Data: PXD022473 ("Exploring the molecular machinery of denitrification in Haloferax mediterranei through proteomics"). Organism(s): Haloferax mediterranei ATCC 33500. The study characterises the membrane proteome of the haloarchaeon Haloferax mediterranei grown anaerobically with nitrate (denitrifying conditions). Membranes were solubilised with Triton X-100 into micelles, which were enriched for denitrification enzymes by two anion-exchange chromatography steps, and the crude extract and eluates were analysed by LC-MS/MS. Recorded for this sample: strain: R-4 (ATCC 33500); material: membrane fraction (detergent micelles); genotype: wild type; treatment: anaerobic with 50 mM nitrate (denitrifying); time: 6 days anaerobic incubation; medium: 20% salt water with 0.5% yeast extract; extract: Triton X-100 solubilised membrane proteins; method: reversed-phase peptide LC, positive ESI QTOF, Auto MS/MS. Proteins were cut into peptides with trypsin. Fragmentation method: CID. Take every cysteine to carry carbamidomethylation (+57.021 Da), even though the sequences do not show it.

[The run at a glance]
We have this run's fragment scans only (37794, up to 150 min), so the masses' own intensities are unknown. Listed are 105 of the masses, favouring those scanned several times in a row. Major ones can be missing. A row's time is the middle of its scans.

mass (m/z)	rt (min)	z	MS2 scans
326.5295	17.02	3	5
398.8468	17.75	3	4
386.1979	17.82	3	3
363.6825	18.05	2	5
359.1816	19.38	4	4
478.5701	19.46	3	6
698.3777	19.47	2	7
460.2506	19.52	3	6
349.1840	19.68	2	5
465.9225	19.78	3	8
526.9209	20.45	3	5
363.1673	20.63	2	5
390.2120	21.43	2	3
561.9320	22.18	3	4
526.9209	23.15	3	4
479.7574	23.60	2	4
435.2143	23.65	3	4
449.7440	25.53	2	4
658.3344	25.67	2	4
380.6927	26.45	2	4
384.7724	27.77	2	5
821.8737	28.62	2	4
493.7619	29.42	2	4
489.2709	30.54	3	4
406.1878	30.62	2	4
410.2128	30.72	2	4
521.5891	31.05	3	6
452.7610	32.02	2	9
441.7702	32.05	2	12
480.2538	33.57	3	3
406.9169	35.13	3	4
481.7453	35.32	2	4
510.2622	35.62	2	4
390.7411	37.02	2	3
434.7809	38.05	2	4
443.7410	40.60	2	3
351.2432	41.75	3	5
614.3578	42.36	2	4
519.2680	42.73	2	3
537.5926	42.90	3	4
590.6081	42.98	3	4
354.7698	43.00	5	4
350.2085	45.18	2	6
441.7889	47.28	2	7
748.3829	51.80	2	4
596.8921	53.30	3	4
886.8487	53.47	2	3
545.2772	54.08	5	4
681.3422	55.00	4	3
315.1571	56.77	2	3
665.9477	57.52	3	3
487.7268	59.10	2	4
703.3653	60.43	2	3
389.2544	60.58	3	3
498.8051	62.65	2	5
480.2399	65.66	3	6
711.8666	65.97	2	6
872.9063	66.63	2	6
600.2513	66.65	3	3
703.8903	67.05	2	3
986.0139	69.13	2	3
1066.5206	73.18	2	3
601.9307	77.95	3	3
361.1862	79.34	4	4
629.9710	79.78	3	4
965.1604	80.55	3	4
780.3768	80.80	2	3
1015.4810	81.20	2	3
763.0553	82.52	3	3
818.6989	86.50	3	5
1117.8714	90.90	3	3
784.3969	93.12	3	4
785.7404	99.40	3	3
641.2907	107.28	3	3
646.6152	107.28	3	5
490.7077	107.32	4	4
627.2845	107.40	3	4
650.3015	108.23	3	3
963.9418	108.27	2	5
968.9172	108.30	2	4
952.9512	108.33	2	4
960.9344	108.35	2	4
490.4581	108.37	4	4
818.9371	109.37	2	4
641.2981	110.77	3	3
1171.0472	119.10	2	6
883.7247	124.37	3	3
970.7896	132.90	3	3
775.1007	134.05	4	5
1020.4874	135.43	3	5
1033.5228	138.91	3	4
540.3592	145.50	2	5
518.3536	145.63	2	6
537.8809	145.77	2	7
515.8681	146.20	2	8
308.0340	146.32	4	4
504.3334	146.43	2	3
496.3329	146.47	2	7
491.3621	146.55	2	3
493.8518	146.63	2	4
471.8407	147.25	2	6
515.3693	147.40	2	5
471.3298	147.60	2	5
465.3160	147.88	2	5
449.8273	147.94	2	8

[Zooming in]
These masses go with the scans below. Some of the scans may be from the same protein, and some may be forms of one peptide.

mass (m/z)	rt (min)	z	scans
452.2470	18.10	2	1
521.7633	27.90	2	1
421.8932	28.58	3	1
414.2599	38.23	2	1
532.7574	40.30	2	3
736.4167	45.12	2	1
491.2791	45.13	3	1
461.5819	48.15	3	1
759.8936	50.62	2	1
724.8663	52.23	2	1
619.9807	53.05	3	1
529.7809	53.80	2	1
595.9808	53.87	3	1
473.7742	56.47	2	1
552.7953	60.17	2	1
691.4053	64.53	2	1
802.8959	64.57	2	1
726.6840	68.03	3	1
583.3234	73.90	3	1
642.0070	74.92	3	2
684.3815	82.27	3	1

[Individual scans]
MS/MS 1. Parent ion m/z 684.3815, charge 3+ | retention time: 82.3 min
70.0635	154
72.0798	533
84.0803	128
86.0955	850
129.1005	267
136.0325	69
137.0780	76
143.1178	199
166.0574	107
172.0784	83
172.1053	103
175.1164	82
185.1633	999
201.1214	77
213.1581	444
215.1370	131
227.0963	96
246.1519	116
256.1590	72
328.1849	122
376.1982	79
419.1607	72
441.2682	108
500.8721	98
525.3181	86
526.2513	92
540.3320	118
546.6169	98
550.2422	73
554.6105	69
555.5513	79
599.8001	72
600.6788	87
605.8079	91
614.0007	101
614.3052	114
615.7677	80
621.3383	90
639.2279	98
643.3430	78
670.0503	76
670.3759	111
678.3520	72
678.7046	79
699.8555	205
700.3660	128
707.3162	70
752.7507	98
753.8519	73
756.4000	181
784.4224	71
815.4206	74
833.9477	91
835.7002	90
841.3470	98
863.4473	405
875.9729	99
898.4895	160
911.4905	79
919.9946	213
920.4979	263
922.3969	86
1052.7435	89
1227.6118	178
Annotated peaks: P immonium at 70.0635 | V immonium at 72.0798 | L/I immonium at 86.0955 | y1 at 175.1164 | a2 at 185.1633 | internal TV at 201.1214 | b2 at 213.1581 | y2 at 246.1519 | internal VLD at 328.1849 | y3-17 at 376.1982 | b4 at 441.2682 | b5 at 540.3320 | y11-17^2 at 605.8079 | y11^2 at 614.3052 | y5 at 621.3383 | precursor-17^3 at 678.7046 | y12^2 at 699.8555 | y13^2 at 756.4000 | y15^2 at 863.4473 | y16-17^2 at 911.4905 | y16^2 at 919.9946 | y16^2+i at 920.4979 | y11 at 1227.6118
Best match: LVLDVLK(+43.01)PHSPSTVEFAR
Confidence in the match: high
Protein: DUF211 domain-containing protein (HFX_2855, I3R8G5)

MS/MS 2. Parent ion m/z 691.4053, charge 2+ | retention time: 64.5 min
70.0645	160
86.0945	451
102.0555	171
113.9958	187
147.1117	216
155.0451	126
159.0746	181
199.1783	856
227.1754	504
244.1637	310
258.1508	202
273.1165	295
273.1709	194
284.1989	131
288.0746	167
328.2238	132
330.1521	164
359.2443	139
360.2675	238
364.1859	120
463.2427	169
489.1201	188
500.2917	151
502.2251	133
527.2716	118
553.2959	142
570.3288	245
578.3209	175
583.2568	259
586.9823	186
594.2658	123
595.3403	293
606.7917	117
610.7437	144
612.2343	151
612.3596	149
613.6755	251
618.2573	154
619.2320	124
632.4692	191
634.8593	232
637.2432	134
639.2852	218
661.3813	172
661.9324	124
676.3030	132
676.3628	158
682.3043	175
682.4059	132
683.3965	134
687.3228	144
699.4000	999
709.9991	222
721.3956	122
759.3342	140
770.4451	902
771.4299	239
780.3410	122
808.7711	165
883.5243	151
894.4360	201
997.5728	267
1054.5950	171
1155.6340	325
Annotated peaks: P immonium at 70.0645 | L/I immonium at 86.0945 | y1 at 147.1117 | internal TG at 159.0746 | a2 at 199.1783 | b2 at 227.1754 | internal TGN at 273.1165 | internal AVL at 284.1989 | b3 at 328.2238 | internal PDGAVL at 553.2959 | y12^2 at 578.3209 | b6-17 at 595.3403 | b6 at 612.3596 | y13^2 at 634.8593 | precursor-18^2 at 682.4059 | b7 at 683.3965 | y7 at 699.4000 | y8 at 770.4451 | y9 at 883.5243 | y10 at 997.5728 | y11 at 1054.5950 | y12 at 1155.6340
Best match: ILTGNLAPDGAVLK
Confidence in the match: very high
Protein: Dihydroxy-acid dehydratase (ilvD, I3R7Y5)

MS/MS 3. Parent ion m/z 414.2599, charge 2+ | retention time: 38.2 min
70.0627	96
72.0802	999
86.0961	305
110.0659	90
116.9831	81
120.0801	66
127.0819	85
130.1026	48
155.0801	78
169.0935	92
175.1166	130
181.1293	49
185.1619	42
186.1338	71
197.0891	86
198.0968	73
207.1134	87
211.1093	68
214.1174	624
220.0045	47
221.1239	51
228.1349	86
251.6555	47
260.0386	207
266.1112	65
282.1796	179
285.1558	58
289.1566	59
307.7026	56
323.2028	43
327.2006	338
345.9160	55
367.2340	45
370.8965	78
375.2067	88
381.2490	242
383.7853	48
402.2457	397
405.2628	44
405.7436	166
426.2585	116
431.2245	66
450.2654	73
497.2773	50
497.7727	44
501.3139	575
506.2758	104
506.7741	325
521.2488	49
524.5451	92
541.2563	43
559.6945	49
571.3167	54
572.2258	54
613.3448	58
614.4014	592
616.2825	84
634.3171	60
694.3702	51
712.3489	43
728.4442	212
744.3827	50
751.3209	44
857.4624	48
Annotated peaks: V immonium at 72.0802 | L/I immonium at 86.0961 | y1 at 175.1166 | b2-17 at 197.0891 | b2 at 214.1174 | internal NI at 228.1349 | y2 at 289.1566 | y5^2 at 307.7026 | b3 at 327.2006 | y3 at 402.2457 | precursor-17^2 at 405.7436 | y4 at 501.3139 | y5 at 614.4014 | y6 at 728.4442
Best match: VNIVINR
Confidence in the match: very high
Protein: Pyridine nucleotide-disulfide oxidoreductase (hcaD, I3R0U9)

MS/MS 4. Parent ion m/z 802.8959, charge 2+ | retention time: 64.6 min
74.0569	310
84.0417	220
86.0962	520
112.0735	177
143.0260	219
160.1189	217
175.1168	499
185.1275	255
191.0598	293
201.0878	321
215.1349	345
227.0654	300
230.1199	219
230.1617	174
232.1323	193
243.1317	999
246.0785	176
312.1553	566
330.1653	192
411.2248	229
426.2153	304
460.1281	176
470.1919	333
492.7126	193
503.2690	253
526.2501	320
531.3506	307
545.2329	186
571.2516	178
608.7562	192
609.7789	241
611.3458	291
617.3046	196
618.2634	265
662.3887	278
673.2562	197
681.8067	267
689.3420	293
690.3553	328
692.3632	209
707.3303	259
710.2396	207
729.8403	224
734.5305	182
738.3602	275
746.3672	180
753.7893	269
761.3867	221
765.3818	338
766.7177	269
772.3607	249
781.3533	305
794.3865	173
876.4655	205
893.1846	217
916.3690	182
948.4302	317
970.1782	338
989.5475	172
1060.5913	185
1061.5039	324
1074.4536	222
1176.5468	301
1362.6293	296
Annotated peaks: L/I immonium at 86.0962 | y1 at 175.1168 | a2 at 215.1349 | b2 at 243.1317 | b3-18 at 312.1553 | b3 at 330.1653 | b4-18 at 411.2248 | b5-18 at 526.2501 | y12^2 at 681.8067 | y13-17^2 at 729.8403 | y13^2 at 738.3602 | y6 at 746.3672 | precursor-17^2 at 794.3865 | y8 at 948.4302 | y9 at 1061.5039 | y10 at 1176.5468 | y12 at 1362.6293
Best match: ELSVDLSDEELEAR
Confidence in the match: high
Protein: Dihydroxy-acid dehydratase (ilvD, I3R7Y5)

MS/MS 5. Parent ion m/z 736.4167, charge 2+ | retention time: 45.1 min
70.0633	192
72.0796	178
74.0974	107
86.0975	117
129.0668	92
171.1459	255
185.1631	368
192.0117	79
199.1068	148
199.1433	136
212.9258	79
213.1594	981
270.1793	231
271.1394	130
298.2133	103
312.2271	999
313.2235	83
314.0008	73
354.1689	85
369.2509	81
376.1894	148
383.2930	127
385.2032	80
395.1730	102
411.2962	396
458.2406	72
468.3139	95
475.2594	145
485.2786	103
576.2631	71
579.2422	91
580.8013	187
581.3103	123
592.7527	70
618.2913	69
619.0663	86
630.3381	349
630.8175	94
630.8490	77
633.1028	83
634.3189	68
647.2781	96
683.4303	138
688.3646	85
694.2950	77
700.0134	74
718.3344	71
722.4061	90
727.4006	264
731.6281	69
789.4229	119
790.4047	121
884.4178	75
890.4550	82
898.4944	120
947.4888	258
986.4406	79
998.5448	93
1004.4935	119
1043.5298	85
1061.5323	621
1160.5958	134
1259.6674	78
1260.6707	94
Annotated peaks: V immonium at 72.0796 | L/I immonium at 86.0975 | a2 at 185.1631 | internal VV at 199.1433 | b2 at 213.1594 | internal VGGG at 271.1394 | internal VVV at 298.2133 | b3 at 312.2271 | y3 at 376.1894 | b4 at 411.2962 | y4-17 at 458.2406 | b5 at 468.3139 | y4 at 475.2594 | y13^2 at 580.8013 | y14^2 at 630.3381 | b9-18 at 722.4061 | precursor-18^2 at 727.4006 | y8 at 789.4229 | y9 at 890.4550 | b11 at 898.4944 | y10 at 947.4888 | y11 at 1004.4935 | y12-18 at 1043.5298 | y12 at 1061.5323 | y13 at 1160.5958 | y14 at 1259.6674 | y14+i at 1260.6707
Best match: IVVVGGGTGGTVVSNR
Confidence in the match: very high
Protein: Pyridine nucleotide-disulfide oxidoreductase (hcaD, I3R0U9)

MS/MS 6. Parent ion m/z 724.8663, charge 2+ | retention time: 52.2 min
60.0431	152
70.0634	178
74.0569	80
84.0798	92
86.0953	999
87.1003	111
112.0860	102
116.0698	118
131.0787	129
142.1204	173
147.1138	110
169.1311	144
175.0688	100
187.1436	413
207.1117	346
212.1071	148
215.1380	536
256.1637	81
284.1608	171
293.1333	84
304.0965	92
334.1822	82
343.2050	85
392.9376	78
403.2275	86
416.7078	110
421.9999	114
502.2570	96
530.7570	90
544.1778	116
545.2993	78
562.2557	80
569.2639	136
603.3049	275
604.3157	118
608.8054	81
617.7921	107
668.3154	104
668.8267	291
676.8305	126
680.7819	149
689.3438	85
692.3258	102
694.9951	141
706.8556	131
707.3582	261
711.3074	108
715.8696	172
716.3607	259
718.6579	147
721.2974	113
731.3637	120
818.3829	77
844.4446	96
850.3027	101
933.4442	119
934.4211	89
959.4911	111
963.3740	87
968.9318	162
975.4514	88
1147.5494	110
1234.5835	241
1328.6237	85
Annotated peaks: S immonium at 60.0431 | L/I immonium at 86.0953 | L/I immonium+i at 87.1003 | R-17 immonium at 112.0860 | internal SS at 175.0688 | a2 at 187.1436 | b2 at 215.1380 | b3-18 at 284.1608 | y3 at 403.2275 | y9^2 at 530.7570 | y5 at 603.3049 | y11^2 at 617.7921 | y12^2 at 668.3154 | y6 at 731.3637 | y7 at 844.4446 | b9 at 975.4514 | y10 at 1147.5494 | y11 at 1234.5835
Best match: ITSSTDLQEALDR
Confidence in the match: very high
Protein: Membrane-associated Zn-dependent protease (HFX_1952, I3R5Y8)

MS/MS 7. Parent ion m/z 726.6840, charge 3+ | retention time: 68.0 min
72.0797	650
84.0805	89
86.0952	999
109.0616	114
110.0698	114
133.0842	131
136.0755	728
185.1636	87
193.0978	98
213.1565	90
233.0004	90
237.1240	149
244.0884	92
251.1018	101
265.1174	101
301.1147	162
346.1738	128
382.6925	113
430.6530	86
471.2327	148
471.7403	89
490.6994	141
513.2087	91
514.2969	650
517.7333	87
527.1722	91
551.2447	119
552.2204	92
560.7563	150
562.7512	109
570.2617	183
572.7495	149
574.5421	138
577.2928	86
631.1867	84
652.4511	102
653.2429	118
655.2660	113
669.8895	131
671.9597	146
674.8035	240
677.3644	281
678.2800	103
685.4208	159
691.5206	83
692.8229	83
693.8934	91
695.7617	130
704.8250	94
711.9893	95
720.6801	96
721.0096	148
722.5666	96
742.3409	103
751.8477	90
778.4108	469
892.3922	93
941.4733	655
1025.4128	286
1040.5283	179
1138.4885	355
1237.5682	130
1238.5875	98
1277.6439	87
Annotated peaks: V immonium at 72.0797 | L/I immonium at 86.0952 | H immonium at 110.0698 | Y immonium at 136.0755 | internal YT-28 at 237.1240 | b2 at 244.0884 | internal YT at 265.1174 | b3 at 301.1147 | y7^2 at 471.2327 | b9^2 at 513.2087 | y4 at 514.2969 | b10-18^2 at 560.7563 | y5 at 677.3644 | precursor-18^3 at 720.6801 | precursor-17^3 at 721.0096 | b13-18^2 at 742.3409 | y6 at 778.4108 | y7 at 941.4733 | b9 at 1025.4128 | y8 at 1040.5283 | b10 at 1138.4885 | b11 at 1237.5682
Best match: DQGLHEDTELVYTYPIER
Confidence in the match: high
Protein: Pyridine nucleotide-disulfide oxidoreductase (hcaD, I3R0U9)

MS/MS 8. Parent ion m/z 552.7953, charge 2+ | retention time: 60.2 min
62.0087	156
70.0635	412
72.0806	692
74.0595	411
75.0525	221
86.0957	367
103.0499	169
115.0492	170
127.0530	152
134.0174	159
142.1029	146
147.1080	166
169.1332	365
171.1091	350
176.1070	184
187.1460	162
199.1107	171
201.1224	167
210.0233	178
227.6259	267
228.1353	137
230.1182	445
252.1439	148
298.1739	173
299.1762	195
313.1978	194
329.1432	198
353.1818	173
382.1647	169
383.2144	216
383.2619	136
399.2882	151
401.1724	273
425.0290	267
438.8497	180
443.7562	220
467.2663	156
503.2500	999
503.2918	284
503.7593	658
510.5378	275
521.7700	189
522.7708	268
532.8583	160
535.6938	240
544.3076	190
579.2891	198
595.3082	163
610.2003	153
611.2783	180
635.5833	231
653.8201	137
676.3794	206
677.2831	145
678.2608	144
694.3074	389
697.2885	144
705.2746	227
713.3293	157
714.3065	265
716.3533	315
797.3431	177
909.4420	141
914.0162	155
Annotated peaks: P immonium at 70.0635 | V immonium at 72.0806 | T immonium at 74.0595 | L/I immonium at 86.0957 | a2 at 169.1332 | b3 at 298.1739 | y9^2 at 503.2500 | y5 at 579.2891 | y6-17 at 677.2831 | y6 at 694.3074
Best match: VPTLDAFADR
Confidence in the match: high
Protein: Carbohydrate kinase PfkB domain-containing protein (HFX_1894, I3R5T1)

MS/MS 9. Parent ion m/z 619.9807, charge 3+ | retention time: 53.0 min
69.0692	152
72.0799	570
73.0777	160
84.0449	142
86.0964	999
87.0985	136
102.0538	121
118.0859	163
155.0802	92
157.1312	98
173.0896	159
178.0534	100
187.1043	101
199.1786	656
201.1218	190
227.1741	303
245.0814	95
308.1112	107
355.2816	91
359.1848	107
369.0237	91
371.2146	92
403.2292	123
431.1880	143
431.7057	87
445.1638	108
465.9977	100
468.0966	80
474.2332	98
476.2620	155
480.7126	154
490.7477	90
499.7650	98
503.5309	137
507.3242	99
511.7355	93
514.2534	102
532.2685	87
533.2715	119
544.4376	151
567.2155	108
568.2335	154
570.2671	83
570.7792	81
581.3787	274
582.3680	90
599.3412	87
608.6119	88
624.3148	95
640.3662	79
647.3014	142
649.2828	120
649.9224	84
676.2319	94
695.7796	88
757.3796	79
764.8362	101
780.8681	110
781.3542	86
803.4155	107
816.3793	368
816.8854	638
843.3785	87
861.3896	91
Annotated peaks: V immonium at 72.0799 | E-18 immonium at 84.0449 | L/I immonium at 86.0964 | L/I immonium+i at 87.0985 | E immonium at 102.0538 | a2 at 199.1786 | b2 at 227.1741 | y13^2 at 780.8681 | y6 at 803.4155 | y14^2 at 816.3793 | y14^2+i at 816.8854
Best match: IIAEGEDIDVDEVERR
Confidence in the match: low
Protein: DUF211 domain-containing protein (HFX_2855, I3R8G5), if the peptide is right

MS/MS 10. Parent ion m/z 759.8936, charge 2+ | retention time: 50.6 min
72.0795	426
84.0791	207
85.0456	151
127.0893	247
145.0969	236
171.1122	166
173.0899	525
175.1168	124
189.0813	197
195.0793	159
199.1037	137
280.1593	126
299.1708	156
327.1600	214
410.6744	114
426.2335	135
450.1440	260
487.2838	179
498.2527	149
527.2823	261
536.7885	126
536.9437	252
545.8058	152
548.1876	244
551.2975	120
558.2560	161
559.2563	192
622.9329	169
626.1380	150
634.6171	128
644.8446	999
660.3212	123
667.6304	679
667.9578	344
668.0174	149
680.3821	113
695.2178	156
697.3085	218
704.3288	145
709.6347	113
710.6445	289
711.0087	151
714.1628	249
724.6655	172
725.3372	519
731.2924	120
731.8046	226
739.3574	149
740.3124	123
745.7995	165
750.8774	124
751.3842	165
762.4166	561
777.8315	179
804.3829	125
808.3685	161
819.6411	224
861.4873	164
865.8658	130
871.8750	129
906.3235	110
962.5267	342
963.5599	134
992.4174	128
Annotated peaks: V immonium at 72.0795 | y1 at 175.1168 | internal QTVP at 426.2335 | internal PTQTV at 527.2823 | y9-18^2 at 536.7885 | y9^2 at 545.8058 | y11^2 at 644.8446 | b7-18 at 739.3574 | precursor-18^2 at 750.8774 | precursor-17^2 at 751.3842 | y6 at 762.4166 | y7 at 861.4873 | y8 at 962.5267
Best match: TEPTQTVPVEVYR
Confidence in the match: very high
Protein: Membrane-associated Zn-dependent protease (HFX_1952, I3R5Y8)

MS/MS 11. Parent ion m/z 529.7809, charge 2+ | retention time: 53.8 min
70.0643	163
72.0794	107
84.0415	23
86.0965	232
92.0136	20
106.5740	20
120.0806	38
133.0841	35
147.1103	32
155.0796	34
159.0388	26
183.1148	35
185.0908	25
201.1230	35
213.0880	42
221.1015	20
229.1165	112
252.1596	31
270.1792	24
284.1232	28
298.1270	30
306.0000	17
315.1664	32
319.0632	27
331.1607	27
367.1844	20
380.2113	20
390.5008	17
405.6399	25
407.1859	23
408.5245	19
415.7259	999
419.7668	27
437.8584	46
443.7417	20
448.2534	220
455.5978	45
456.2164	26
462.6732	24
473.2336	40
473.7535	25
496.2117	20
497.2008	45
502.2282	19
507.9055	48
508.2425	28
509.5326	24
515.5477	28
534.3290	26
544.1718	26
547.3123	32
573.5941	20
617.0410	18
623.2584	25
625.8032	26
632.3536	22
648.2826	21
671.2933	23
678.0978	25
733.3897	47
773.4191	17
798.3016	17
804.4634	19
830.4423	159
Annotated peaks: P immonium at 70.0643 | V immonium at 72.0794 | L/I immonium at 86.0965 | F immonium at 120.0806 | y1 at 147.1103 | internal PG at 155.0796 | internal DP-28 at 185.0908 | a2 at 201.1230 | internal DP at 213.0880 | b2 at 229.1165 | internal PDA at 284.1232 | y8^2 at 415.7259 | y4 at 448.2534 | y9^2 at 473.2336 | y7 at 733.3897 | y8 at 830.4423
Best match: LDPDAVPGFK
Confidence in the match: very high
Protein: Pyridine nucleotide-disulfide oxidoreductase (hcaD, I3R0U9)

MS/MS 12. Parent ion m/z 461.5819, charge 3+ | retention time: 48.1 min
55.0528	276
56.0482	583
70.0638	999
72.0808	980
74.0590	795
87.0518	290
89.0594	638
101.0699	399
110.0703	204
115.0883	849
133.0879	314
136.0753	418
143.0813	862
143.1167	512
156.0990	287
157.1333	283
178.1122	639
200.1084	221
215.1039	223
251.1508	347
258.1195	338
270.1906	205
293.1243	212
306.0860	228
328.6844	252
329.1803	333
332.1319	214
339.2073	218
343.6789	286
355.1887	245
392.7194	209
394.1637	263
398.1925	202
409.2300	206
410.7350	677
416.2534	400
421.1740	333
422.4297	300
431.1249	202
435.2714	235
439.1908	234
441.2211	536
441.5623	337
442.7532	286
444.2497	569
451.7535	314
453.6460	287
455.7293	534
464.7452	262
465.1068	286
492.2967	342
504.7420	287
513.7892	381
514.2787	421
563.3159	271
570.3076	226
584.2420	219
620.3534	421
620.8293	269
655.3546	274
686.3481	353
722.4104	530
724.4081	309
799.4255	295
Annotated peaks: P immonium at 70.0638 | V immonium at 72.0808 | T immonium at 74.0590 | a2 at 101.0699 | y5 at 514.2787
Best match: AGGDGTLPVTIPGVE
Confidence in the match: very low
Other candidates: RVEALSGDVPSPR (very low)

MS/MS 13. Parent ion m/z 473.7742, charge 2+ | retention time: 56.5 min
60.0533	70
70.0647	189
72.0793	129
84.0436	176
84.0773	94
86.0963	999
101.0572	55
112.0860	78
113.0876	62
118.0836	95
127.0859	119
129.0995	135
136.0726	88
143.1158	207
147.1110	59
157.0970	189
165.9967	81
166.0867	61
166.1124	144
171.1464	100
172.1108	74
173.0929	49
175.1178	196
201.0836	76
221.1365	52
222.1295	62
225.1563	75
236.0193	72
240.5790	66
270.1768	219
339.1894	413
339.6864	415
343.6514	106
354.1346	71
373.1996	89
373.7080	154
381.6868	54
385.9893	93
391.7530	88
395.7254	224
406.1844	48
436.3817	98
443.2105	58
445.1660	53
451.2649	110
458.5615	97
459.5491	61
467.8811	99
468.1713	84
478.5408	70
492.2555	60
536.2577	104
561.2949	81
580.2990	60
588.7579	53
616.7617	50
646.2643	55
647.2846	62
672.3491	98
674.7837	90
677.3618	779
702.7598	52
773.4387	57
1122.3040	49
Annotated peaks: P immonium at 70.0647 | V immonium at 72.0793 | E-18 immonium at 84.0436 | L/I immonium at 86.0963 | R-17 immonium at 112.0860 | b2 at 157.0970 | y1 at 175.1178 | b3 at 270.1768 | y5^2 at 339.1894 | y6^2 at 395.7254 | y3 at 451.2649 | y4 at 580.2990 | y5 at 677.3618
Best match: GVLPEYIR
Confidence in the match: very high
Protein: Membrane-associated Zn-dependent protease (HFX_1952, I3R5Y8)

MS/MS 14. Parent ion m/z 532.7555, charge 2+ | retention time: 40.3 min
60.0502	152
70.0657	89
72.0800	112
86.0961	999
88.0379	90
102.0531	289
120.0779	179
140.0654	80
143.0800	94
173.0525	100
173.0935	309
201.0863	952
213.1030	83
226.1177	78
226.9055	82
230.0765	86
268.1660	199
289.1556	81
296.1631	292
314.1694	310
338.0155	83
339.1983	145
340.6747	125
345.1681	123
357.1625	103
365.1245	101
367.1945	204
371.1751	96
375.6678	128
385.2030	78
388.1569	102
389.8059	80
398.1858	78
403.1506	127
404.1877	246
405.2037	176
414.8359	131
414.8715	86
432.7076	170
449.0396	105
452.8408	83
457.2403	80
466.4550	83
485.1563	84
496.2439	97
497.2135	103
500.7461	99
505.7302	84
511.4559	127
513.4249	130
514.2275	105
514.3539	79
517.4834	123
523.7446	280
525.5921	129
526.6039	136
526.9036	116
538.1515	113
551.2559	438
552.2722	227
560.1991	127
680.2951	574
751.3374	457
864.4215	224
Annotated peaks: L/I immonium at 86.0961 | D immonium at 88.0379 | a1 at 102.0531 | F immonium at 120.0779 | a2 at 173.0935 | b2 at 201.0863 | internal DGG at 230.0765 | b3-18 at 296.1631 | b3 at 314.1694 | b4-18 at 367.1945 | b4 at 385.2030 | y4 at 404.1877 | y8^2 at 432.7076 | b5-18 at 496.2439 | precursor-18^2 at 523.7446 | y5 at 551.2559 | y6 at 680.2951 | y7 at 751.3374 | y8 at 864.4215
Best match: EALAEFDGGR
Confidence in the match: very high
Protein: Pyridine nucleotide-disulfide oxidoreductase (hcaD, I3R0U9)

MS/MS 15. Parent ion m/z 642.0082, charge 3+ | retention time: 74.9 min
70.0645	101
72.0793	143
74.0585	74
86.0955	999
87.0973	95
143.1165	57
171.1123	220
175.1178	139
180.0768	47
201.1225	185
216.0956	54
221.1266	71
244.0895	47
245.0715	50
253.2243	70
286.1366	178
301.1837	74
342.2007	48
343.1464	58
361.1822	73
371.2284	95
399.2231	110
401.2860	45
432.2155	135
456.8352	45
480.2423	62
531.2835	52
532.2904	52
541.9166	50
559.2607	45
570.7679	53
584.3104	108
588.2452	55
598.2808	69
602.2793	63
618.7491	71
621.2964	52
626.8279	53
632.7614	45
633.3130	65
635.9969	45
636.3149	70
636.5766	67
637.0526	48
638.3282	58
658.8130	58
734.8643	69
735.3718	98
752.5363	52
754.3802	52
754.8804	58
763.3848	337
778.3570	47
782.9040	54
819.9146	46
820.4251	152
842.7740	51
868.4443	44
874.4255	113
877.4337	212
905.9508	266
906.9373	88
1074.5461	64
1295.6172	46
Annotated peaks: V immonium at 72.0793 | T immonium at 74.0585 | L/I immonium at 86.0955 | L/I immonium+i at 87.0973 | a2 at 143.1165 | b2 at 171.1123 | y1 at 175.1178 | internal TV at 201.1225 | internal GGT at 216.0956 | b3 at 286.1366 | y3 at 361.1822 | a4 at 371.2284 | b4 at 399.2231 | y4 at 432.2155 | y5 at 531.2835 | precursor-18^3 at 635.9969 | precursor-17^3 at 636.3149 | y14^2 at 734.8643 | y14^2+i at 735.3718 | y15-18^2 at 754.3802 | y15-17^2 at 754.8804 | y15^2 at 763.3848 | y16^2 at 819.9146 | y17-18^2 at 868.4443 | y8 at 874.4255 | y17^2 at 877.4337 | y18^2 at 905.9508 | y10 at 1074.5461
Best match: IGDLGGTVHSIDEVVAGER
Confidence in the match: high
Protein: DUF211 domain-containing protein (HFX_2855, I3R8G5)

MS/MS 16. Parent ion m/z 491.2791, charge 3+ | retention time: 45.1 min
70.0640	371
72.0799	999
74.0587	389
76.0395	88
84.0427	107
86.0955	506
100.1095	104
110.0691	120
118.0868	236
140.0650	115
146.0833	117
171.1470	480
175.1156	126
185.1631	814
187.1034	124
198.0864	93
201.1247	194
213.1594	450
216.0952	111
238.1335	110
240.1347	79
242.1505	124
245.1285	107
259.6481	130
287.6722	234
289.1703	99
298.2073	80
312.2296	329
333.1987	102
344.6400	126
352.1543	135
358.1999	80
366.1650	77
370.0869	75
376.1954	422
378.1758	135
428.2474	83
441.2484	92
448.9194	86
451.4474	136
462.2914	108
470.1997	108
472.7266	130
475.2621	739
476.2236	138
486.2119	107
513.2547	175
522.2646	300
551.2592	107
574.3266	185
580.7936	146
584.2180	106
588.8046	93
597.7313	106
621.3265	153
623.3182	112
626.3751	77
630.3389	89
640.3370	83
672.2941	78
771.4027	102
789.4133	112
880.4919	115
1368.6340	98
The same neutral mass as scan 5, at another charge and at about the same time. The peaks in common include that scan's b2, b3, y3, y4, y8, y13^2 and y14^2.
Annotated peaks: V immonium at 72.0799 | T immonium at 74.0587 | L/I immonium at 86.0955 | y1 at 175.1156 | a2 at 185.1631 | internal TV at 201.1247 | b2 at 213.1594 | y4^2 at 238.1335 | y5^2 at 287.6722 | b3 at 312.2296 | y3 at 376.1954 | y4 at 475.2621 | y12-18^2 at 522.2646 | y5 at 574.3266 | y13^2 at 580.7936 | y14-18^2 at 621.3265 | y14^2 at 630.3389 | y8-18 at 771.4027 | y8 at 789.4133 | b11-18 at 880.4919
Best match: IVVVGGGTGGTVVSNR
Confidence in the match: high
Protein: Pyridine nucleotide-disulfide oxidoreductase (hcaD, I3R0U9)

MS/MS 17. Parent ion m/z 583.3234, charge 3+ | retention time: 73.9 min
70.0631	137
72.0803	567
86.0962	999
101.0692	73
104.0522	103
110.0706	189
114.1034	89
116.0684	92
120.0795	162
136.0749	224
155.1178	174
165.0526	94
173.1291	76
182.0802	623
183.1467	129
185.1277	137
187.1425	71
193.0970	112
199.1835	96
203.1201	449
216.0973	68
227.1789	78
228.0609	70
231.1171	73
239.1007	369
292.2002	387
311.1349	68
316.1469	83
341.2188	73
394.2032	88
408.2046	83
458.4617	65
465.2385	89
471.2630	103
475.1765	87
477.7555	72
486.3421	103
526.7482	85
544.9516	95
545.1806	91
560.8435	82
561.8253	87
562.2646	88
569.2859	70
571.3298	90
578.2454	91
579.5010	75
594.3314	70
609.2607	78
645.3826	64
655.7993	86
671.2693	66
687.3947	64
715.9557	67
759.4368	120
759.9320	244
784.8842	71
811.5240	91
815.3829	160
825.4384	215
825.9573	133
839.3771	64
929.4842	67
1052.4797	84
Annotated peaks: V immonium at 72.0803 | L/I immonium at 86.0962 | M immonium at 104.0522 | H immonium at 110.0706 | a2 at 203.1201 | b2 at 231.1171 | y5^2 at 292.2002 | y4 at 486.3421 | b10^2 at 526.7482 | y14^2 at 759.4368 | b7 at 839.3771 | b10 at 1052.4797
Best match: VMNDLHEVGGIPIVVR
Confidence in the match: high
Protein: Dihydroxy-acid dehydratase (ilvD, I3R7Y5)

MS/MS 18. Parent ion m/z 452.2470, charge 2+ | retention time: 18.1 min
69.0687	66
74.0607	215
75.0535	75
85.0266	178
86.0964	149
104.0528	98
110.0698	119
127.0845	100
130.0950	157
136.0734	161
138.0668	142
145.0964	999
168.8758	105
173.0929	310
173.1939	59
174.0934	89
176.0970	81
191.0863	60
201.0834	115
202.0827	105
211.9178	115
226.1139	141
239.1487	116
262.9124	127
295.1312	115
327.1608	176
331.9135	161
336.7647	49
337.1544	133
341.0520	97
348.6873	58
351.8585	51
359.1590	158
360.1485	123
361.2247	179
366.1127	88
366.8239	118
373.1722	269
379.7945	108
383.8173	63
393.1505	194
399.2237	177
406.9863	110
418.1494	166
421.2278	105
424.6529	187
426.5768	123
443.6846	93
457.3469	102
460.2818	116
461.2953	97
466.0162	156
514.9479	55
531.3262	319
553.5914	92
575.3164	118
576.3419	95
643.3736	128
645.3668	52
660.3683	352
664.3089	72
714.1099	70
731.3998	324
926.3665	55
Annotated peaks: a1 at 74.0607 | a2 at 145.0964 | b2 at 173.0929 | y3 at 361.2247 | b4 at 373.1722 | internal EAVV at 399.2237 | y4 at 460.2818 | y5 at 531.3262 | y6 at 660.3683 | y7 at 731.3998
Best match: TAAEAVVSR
Confidence in the match: very high
Protein: Membrane-associated Zn-dependent protease (HFX_1952, I3R5Y8)

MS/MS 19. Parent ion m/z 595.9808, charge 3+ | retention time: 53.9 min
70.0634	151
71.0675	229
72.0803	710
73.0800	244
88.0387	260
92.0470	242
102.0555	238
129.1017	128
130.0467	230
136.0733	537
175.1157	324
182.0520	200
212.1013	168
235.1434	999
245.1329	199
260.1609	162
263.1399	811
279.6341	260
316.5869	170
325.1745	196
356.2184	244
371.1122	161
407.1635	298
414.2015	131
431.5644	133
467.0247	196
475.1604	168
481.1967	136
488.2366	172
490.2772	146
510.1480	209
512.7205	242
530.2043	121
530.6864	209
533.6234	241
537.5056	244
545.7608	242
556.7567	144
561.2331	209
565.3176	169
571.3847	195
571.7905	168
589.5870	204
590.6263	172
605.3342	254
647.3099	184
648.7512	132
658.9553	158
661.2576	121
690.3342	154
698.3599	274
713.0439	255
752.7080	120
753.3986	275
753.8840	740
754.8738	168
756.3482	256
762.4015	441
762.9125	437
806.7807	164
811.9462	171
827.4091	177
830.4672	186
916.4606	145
Annotated peaks: V immonium at 72.0803 | D immonium at 88.0387 | E immonium at 102.0555 | Y immonium at 136.0733 | y1 at 175.1157 | a2 at 235.1434 | b2-18 at 245.1329 | b2 at 263.1399 | b7^2 at 414.2015 | y5 at 571.3847 | y11^2 at 605.3342 | y13^2 at 698.3599 | y14-18^2 at 753.3986 | y14-17^2 at 753.8840 | y14^2 at 762.4015 | b7 at 827.4091 | y8 at 830.4672
Best match: YVQEGHIESGDVIAIR
Confidence in the match: high
Protein: Dihydroxy-acid dehydratase (ilvD, I3R7Y5)

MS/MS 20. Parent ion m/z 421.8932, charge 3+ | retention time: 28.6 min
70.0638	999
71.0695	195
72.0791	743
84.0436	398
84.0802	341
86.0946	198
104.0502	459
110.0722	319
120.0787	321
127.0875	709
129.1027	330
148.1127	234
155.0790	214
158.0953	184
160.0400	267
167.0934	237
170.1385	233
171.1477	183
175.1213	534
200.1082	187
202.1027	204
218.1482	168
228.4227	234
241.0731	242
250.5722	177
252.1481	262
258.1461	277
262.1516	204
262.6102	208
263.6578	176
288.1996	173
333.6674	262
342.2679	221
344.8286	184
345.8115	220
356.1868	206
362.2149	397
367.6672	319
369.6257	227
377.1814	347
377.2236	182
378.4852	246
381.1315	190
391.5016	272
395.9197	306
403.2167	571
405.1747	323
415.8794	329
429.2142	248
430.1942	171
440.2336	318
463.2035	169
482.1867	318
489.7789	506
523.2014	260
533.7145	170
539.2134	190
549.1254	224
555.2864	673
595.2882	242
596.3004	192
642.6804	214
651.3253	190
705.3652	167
Annotated peaks: P immonium at 70.0638 | V immonium at 72.0791 | E-18 immonium at 84.0436 | K-17 immonium at 84.0802 | M immonium at 104.0502 | H immonium at 110.0722 | a2 at 127.0875 | y1-18 at 129.1027 | b2 at 155.0790 | y2 at 218.1482 | y5^2 at 258.1461 | y8-17^2 at 403.2167 | precursor-18^3 at 415.8794 | y9^2 at 440.2336 | y10^2 at 489.7789 | y11^2 at 555.2864
Best match: GPMVGHVAPEAAK
Confidence in the match: high
Protein: Dihydroxy-acid dehydratase (ilvD, I3R7Y5)

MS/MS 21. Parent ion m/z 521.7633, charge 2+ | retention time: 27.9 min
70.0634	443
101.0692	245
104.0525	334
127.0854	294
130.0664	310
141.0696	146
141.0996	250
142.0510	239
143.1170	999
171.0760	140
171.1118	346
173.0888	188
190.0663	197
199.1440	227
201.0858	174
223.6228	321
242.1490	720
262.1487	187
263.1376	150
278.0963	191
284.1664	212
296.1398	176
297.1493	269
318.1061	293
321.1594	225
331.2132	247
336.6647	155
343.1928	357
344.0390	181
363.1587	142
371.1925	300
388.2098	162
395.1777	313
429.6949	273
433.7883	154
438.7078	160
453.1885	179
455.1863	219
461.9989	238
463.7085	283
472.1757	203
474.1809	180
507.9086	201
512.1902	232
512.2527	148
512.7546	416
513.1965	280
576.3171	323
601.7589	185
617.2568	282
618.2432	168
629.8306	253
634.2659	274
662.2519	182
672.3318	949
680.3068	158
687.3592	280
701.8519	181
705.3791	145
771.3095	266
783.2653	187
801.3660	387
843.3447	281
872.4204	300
Annotated peaks: P immonium at 70.0634 | a2 at 143.1170 | b2 at 171.1118 | b3 at 242.1490 | y3 at 331.2132 | y6^2 at 336.6647 | b4 at 371.1925 | precursor-18^2 at 512.7546 | y6 at 672.3318 | y7 at 801.3660 | y8 at 872.4204
Best match: GLAEPEDGVR
Confidence in the match: very low
Protein: Pyridine nucleotide-disulfide oxidoreductase (hcaD, I3R0U9), if the peptide is right

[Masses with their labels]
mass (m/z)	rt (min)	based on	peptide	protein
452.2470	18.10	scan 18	TAAEAVVSR	Membrane-associated Zn-dependent protease (I3R5Y8)
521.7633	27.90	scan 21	GLAEPEDGVR (only a guess)	hcaD, if the peptide is right
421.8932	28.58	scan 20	GPMVGHVAPEAAK	ilvD
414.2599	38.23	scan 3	VNIVINR	hcaD
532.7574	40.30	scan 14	EALAEFDGGR	hcaD
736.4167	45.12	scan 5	IVVVGGGTGGTVVSNR	hcaD
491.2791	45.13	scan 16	IVVVGGGTGGTVVSNR	hcaD
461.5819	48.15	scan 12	AGGDGTLPVTIPGVE (only a guess)	-
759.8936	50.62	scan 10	TEPTQTVPVEVYR	Membrane-associated Zn-dependent protease (I3R5Y8)
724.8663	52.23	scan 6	ITSSTDLQEALDR	Membrane-associated Zn-dependent protease (I3R5Y8)
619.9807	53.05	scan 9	IIAEGEDIDVDEVERR (only a guess)	DUF211 domain-containing protein (I3R8G5), if the peptide is right
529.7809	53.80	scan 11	LDPDAVPGFK	hcaD
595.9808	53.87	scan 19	YVQEGHIESGDVIAIR	ilvD
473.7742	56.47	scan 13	GVLPEYIR	Membrane-associated Zn-dependent protease (I3R5Y8)
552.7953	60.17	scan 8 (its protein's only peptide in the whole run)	VPTLDAFADR	Carbohydrate kinase PfkB domain-containing protein (I3R5T1) (rests on one peptide)
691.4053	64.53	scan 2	ILTGNLAPDGAVLK	ilvD
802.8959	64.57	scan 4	ELSVDLSDEELEAR	ilvD
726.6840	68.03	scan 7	DQGLHEDTELVYTYPIER	hcaD
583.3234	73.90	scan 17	VMNDLHEVGGIPIVVR	ilvD
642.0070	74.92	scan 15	IGDLGGTVHSIDEVVAGER	DUF211 domain-containing protein (I3R8G5)
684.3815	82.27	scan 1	LVLDVLK(+43.01)PHSPSTVEFAR	DUF211 domain-containing protein (I3R8G5)

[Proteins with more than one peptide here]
- Scans 1 and 15: 2 peptides of DUF211 domain-containing protein (HFX_2855, I3R8G5). These scans cover residues 7-24 and 67-85 of its 99 residues. Scan 9 may belong here too.
- Scans 2, 4, 17, 19 and 20: 5 peptides of Dihydroxy-acid dehydratase (ilvD, I3R7Y5). These scans cover residues 332-347, 402-415, 440-455, 498-510 and 531-544 of its 584 residues.
- Scans 3, 5, 7, 11, 14 and 16: 5 peptides of Pyridine nucleotide-disulfide oxidoreductase (hcaD, I3R0U9). These scans cover residues 5-20, 76-82, 115-124, 141-150 and 179-196 of its 381 residues. Scan 21 may belong here too.
- Scans 6, 10, 13 and 18: 4 peptides of Membrane-associated Zn-dependent protease (HFX_1952, I3R5Y8). These scans cover residues 25-32, 374-399 and 552-560 of its 597 residues.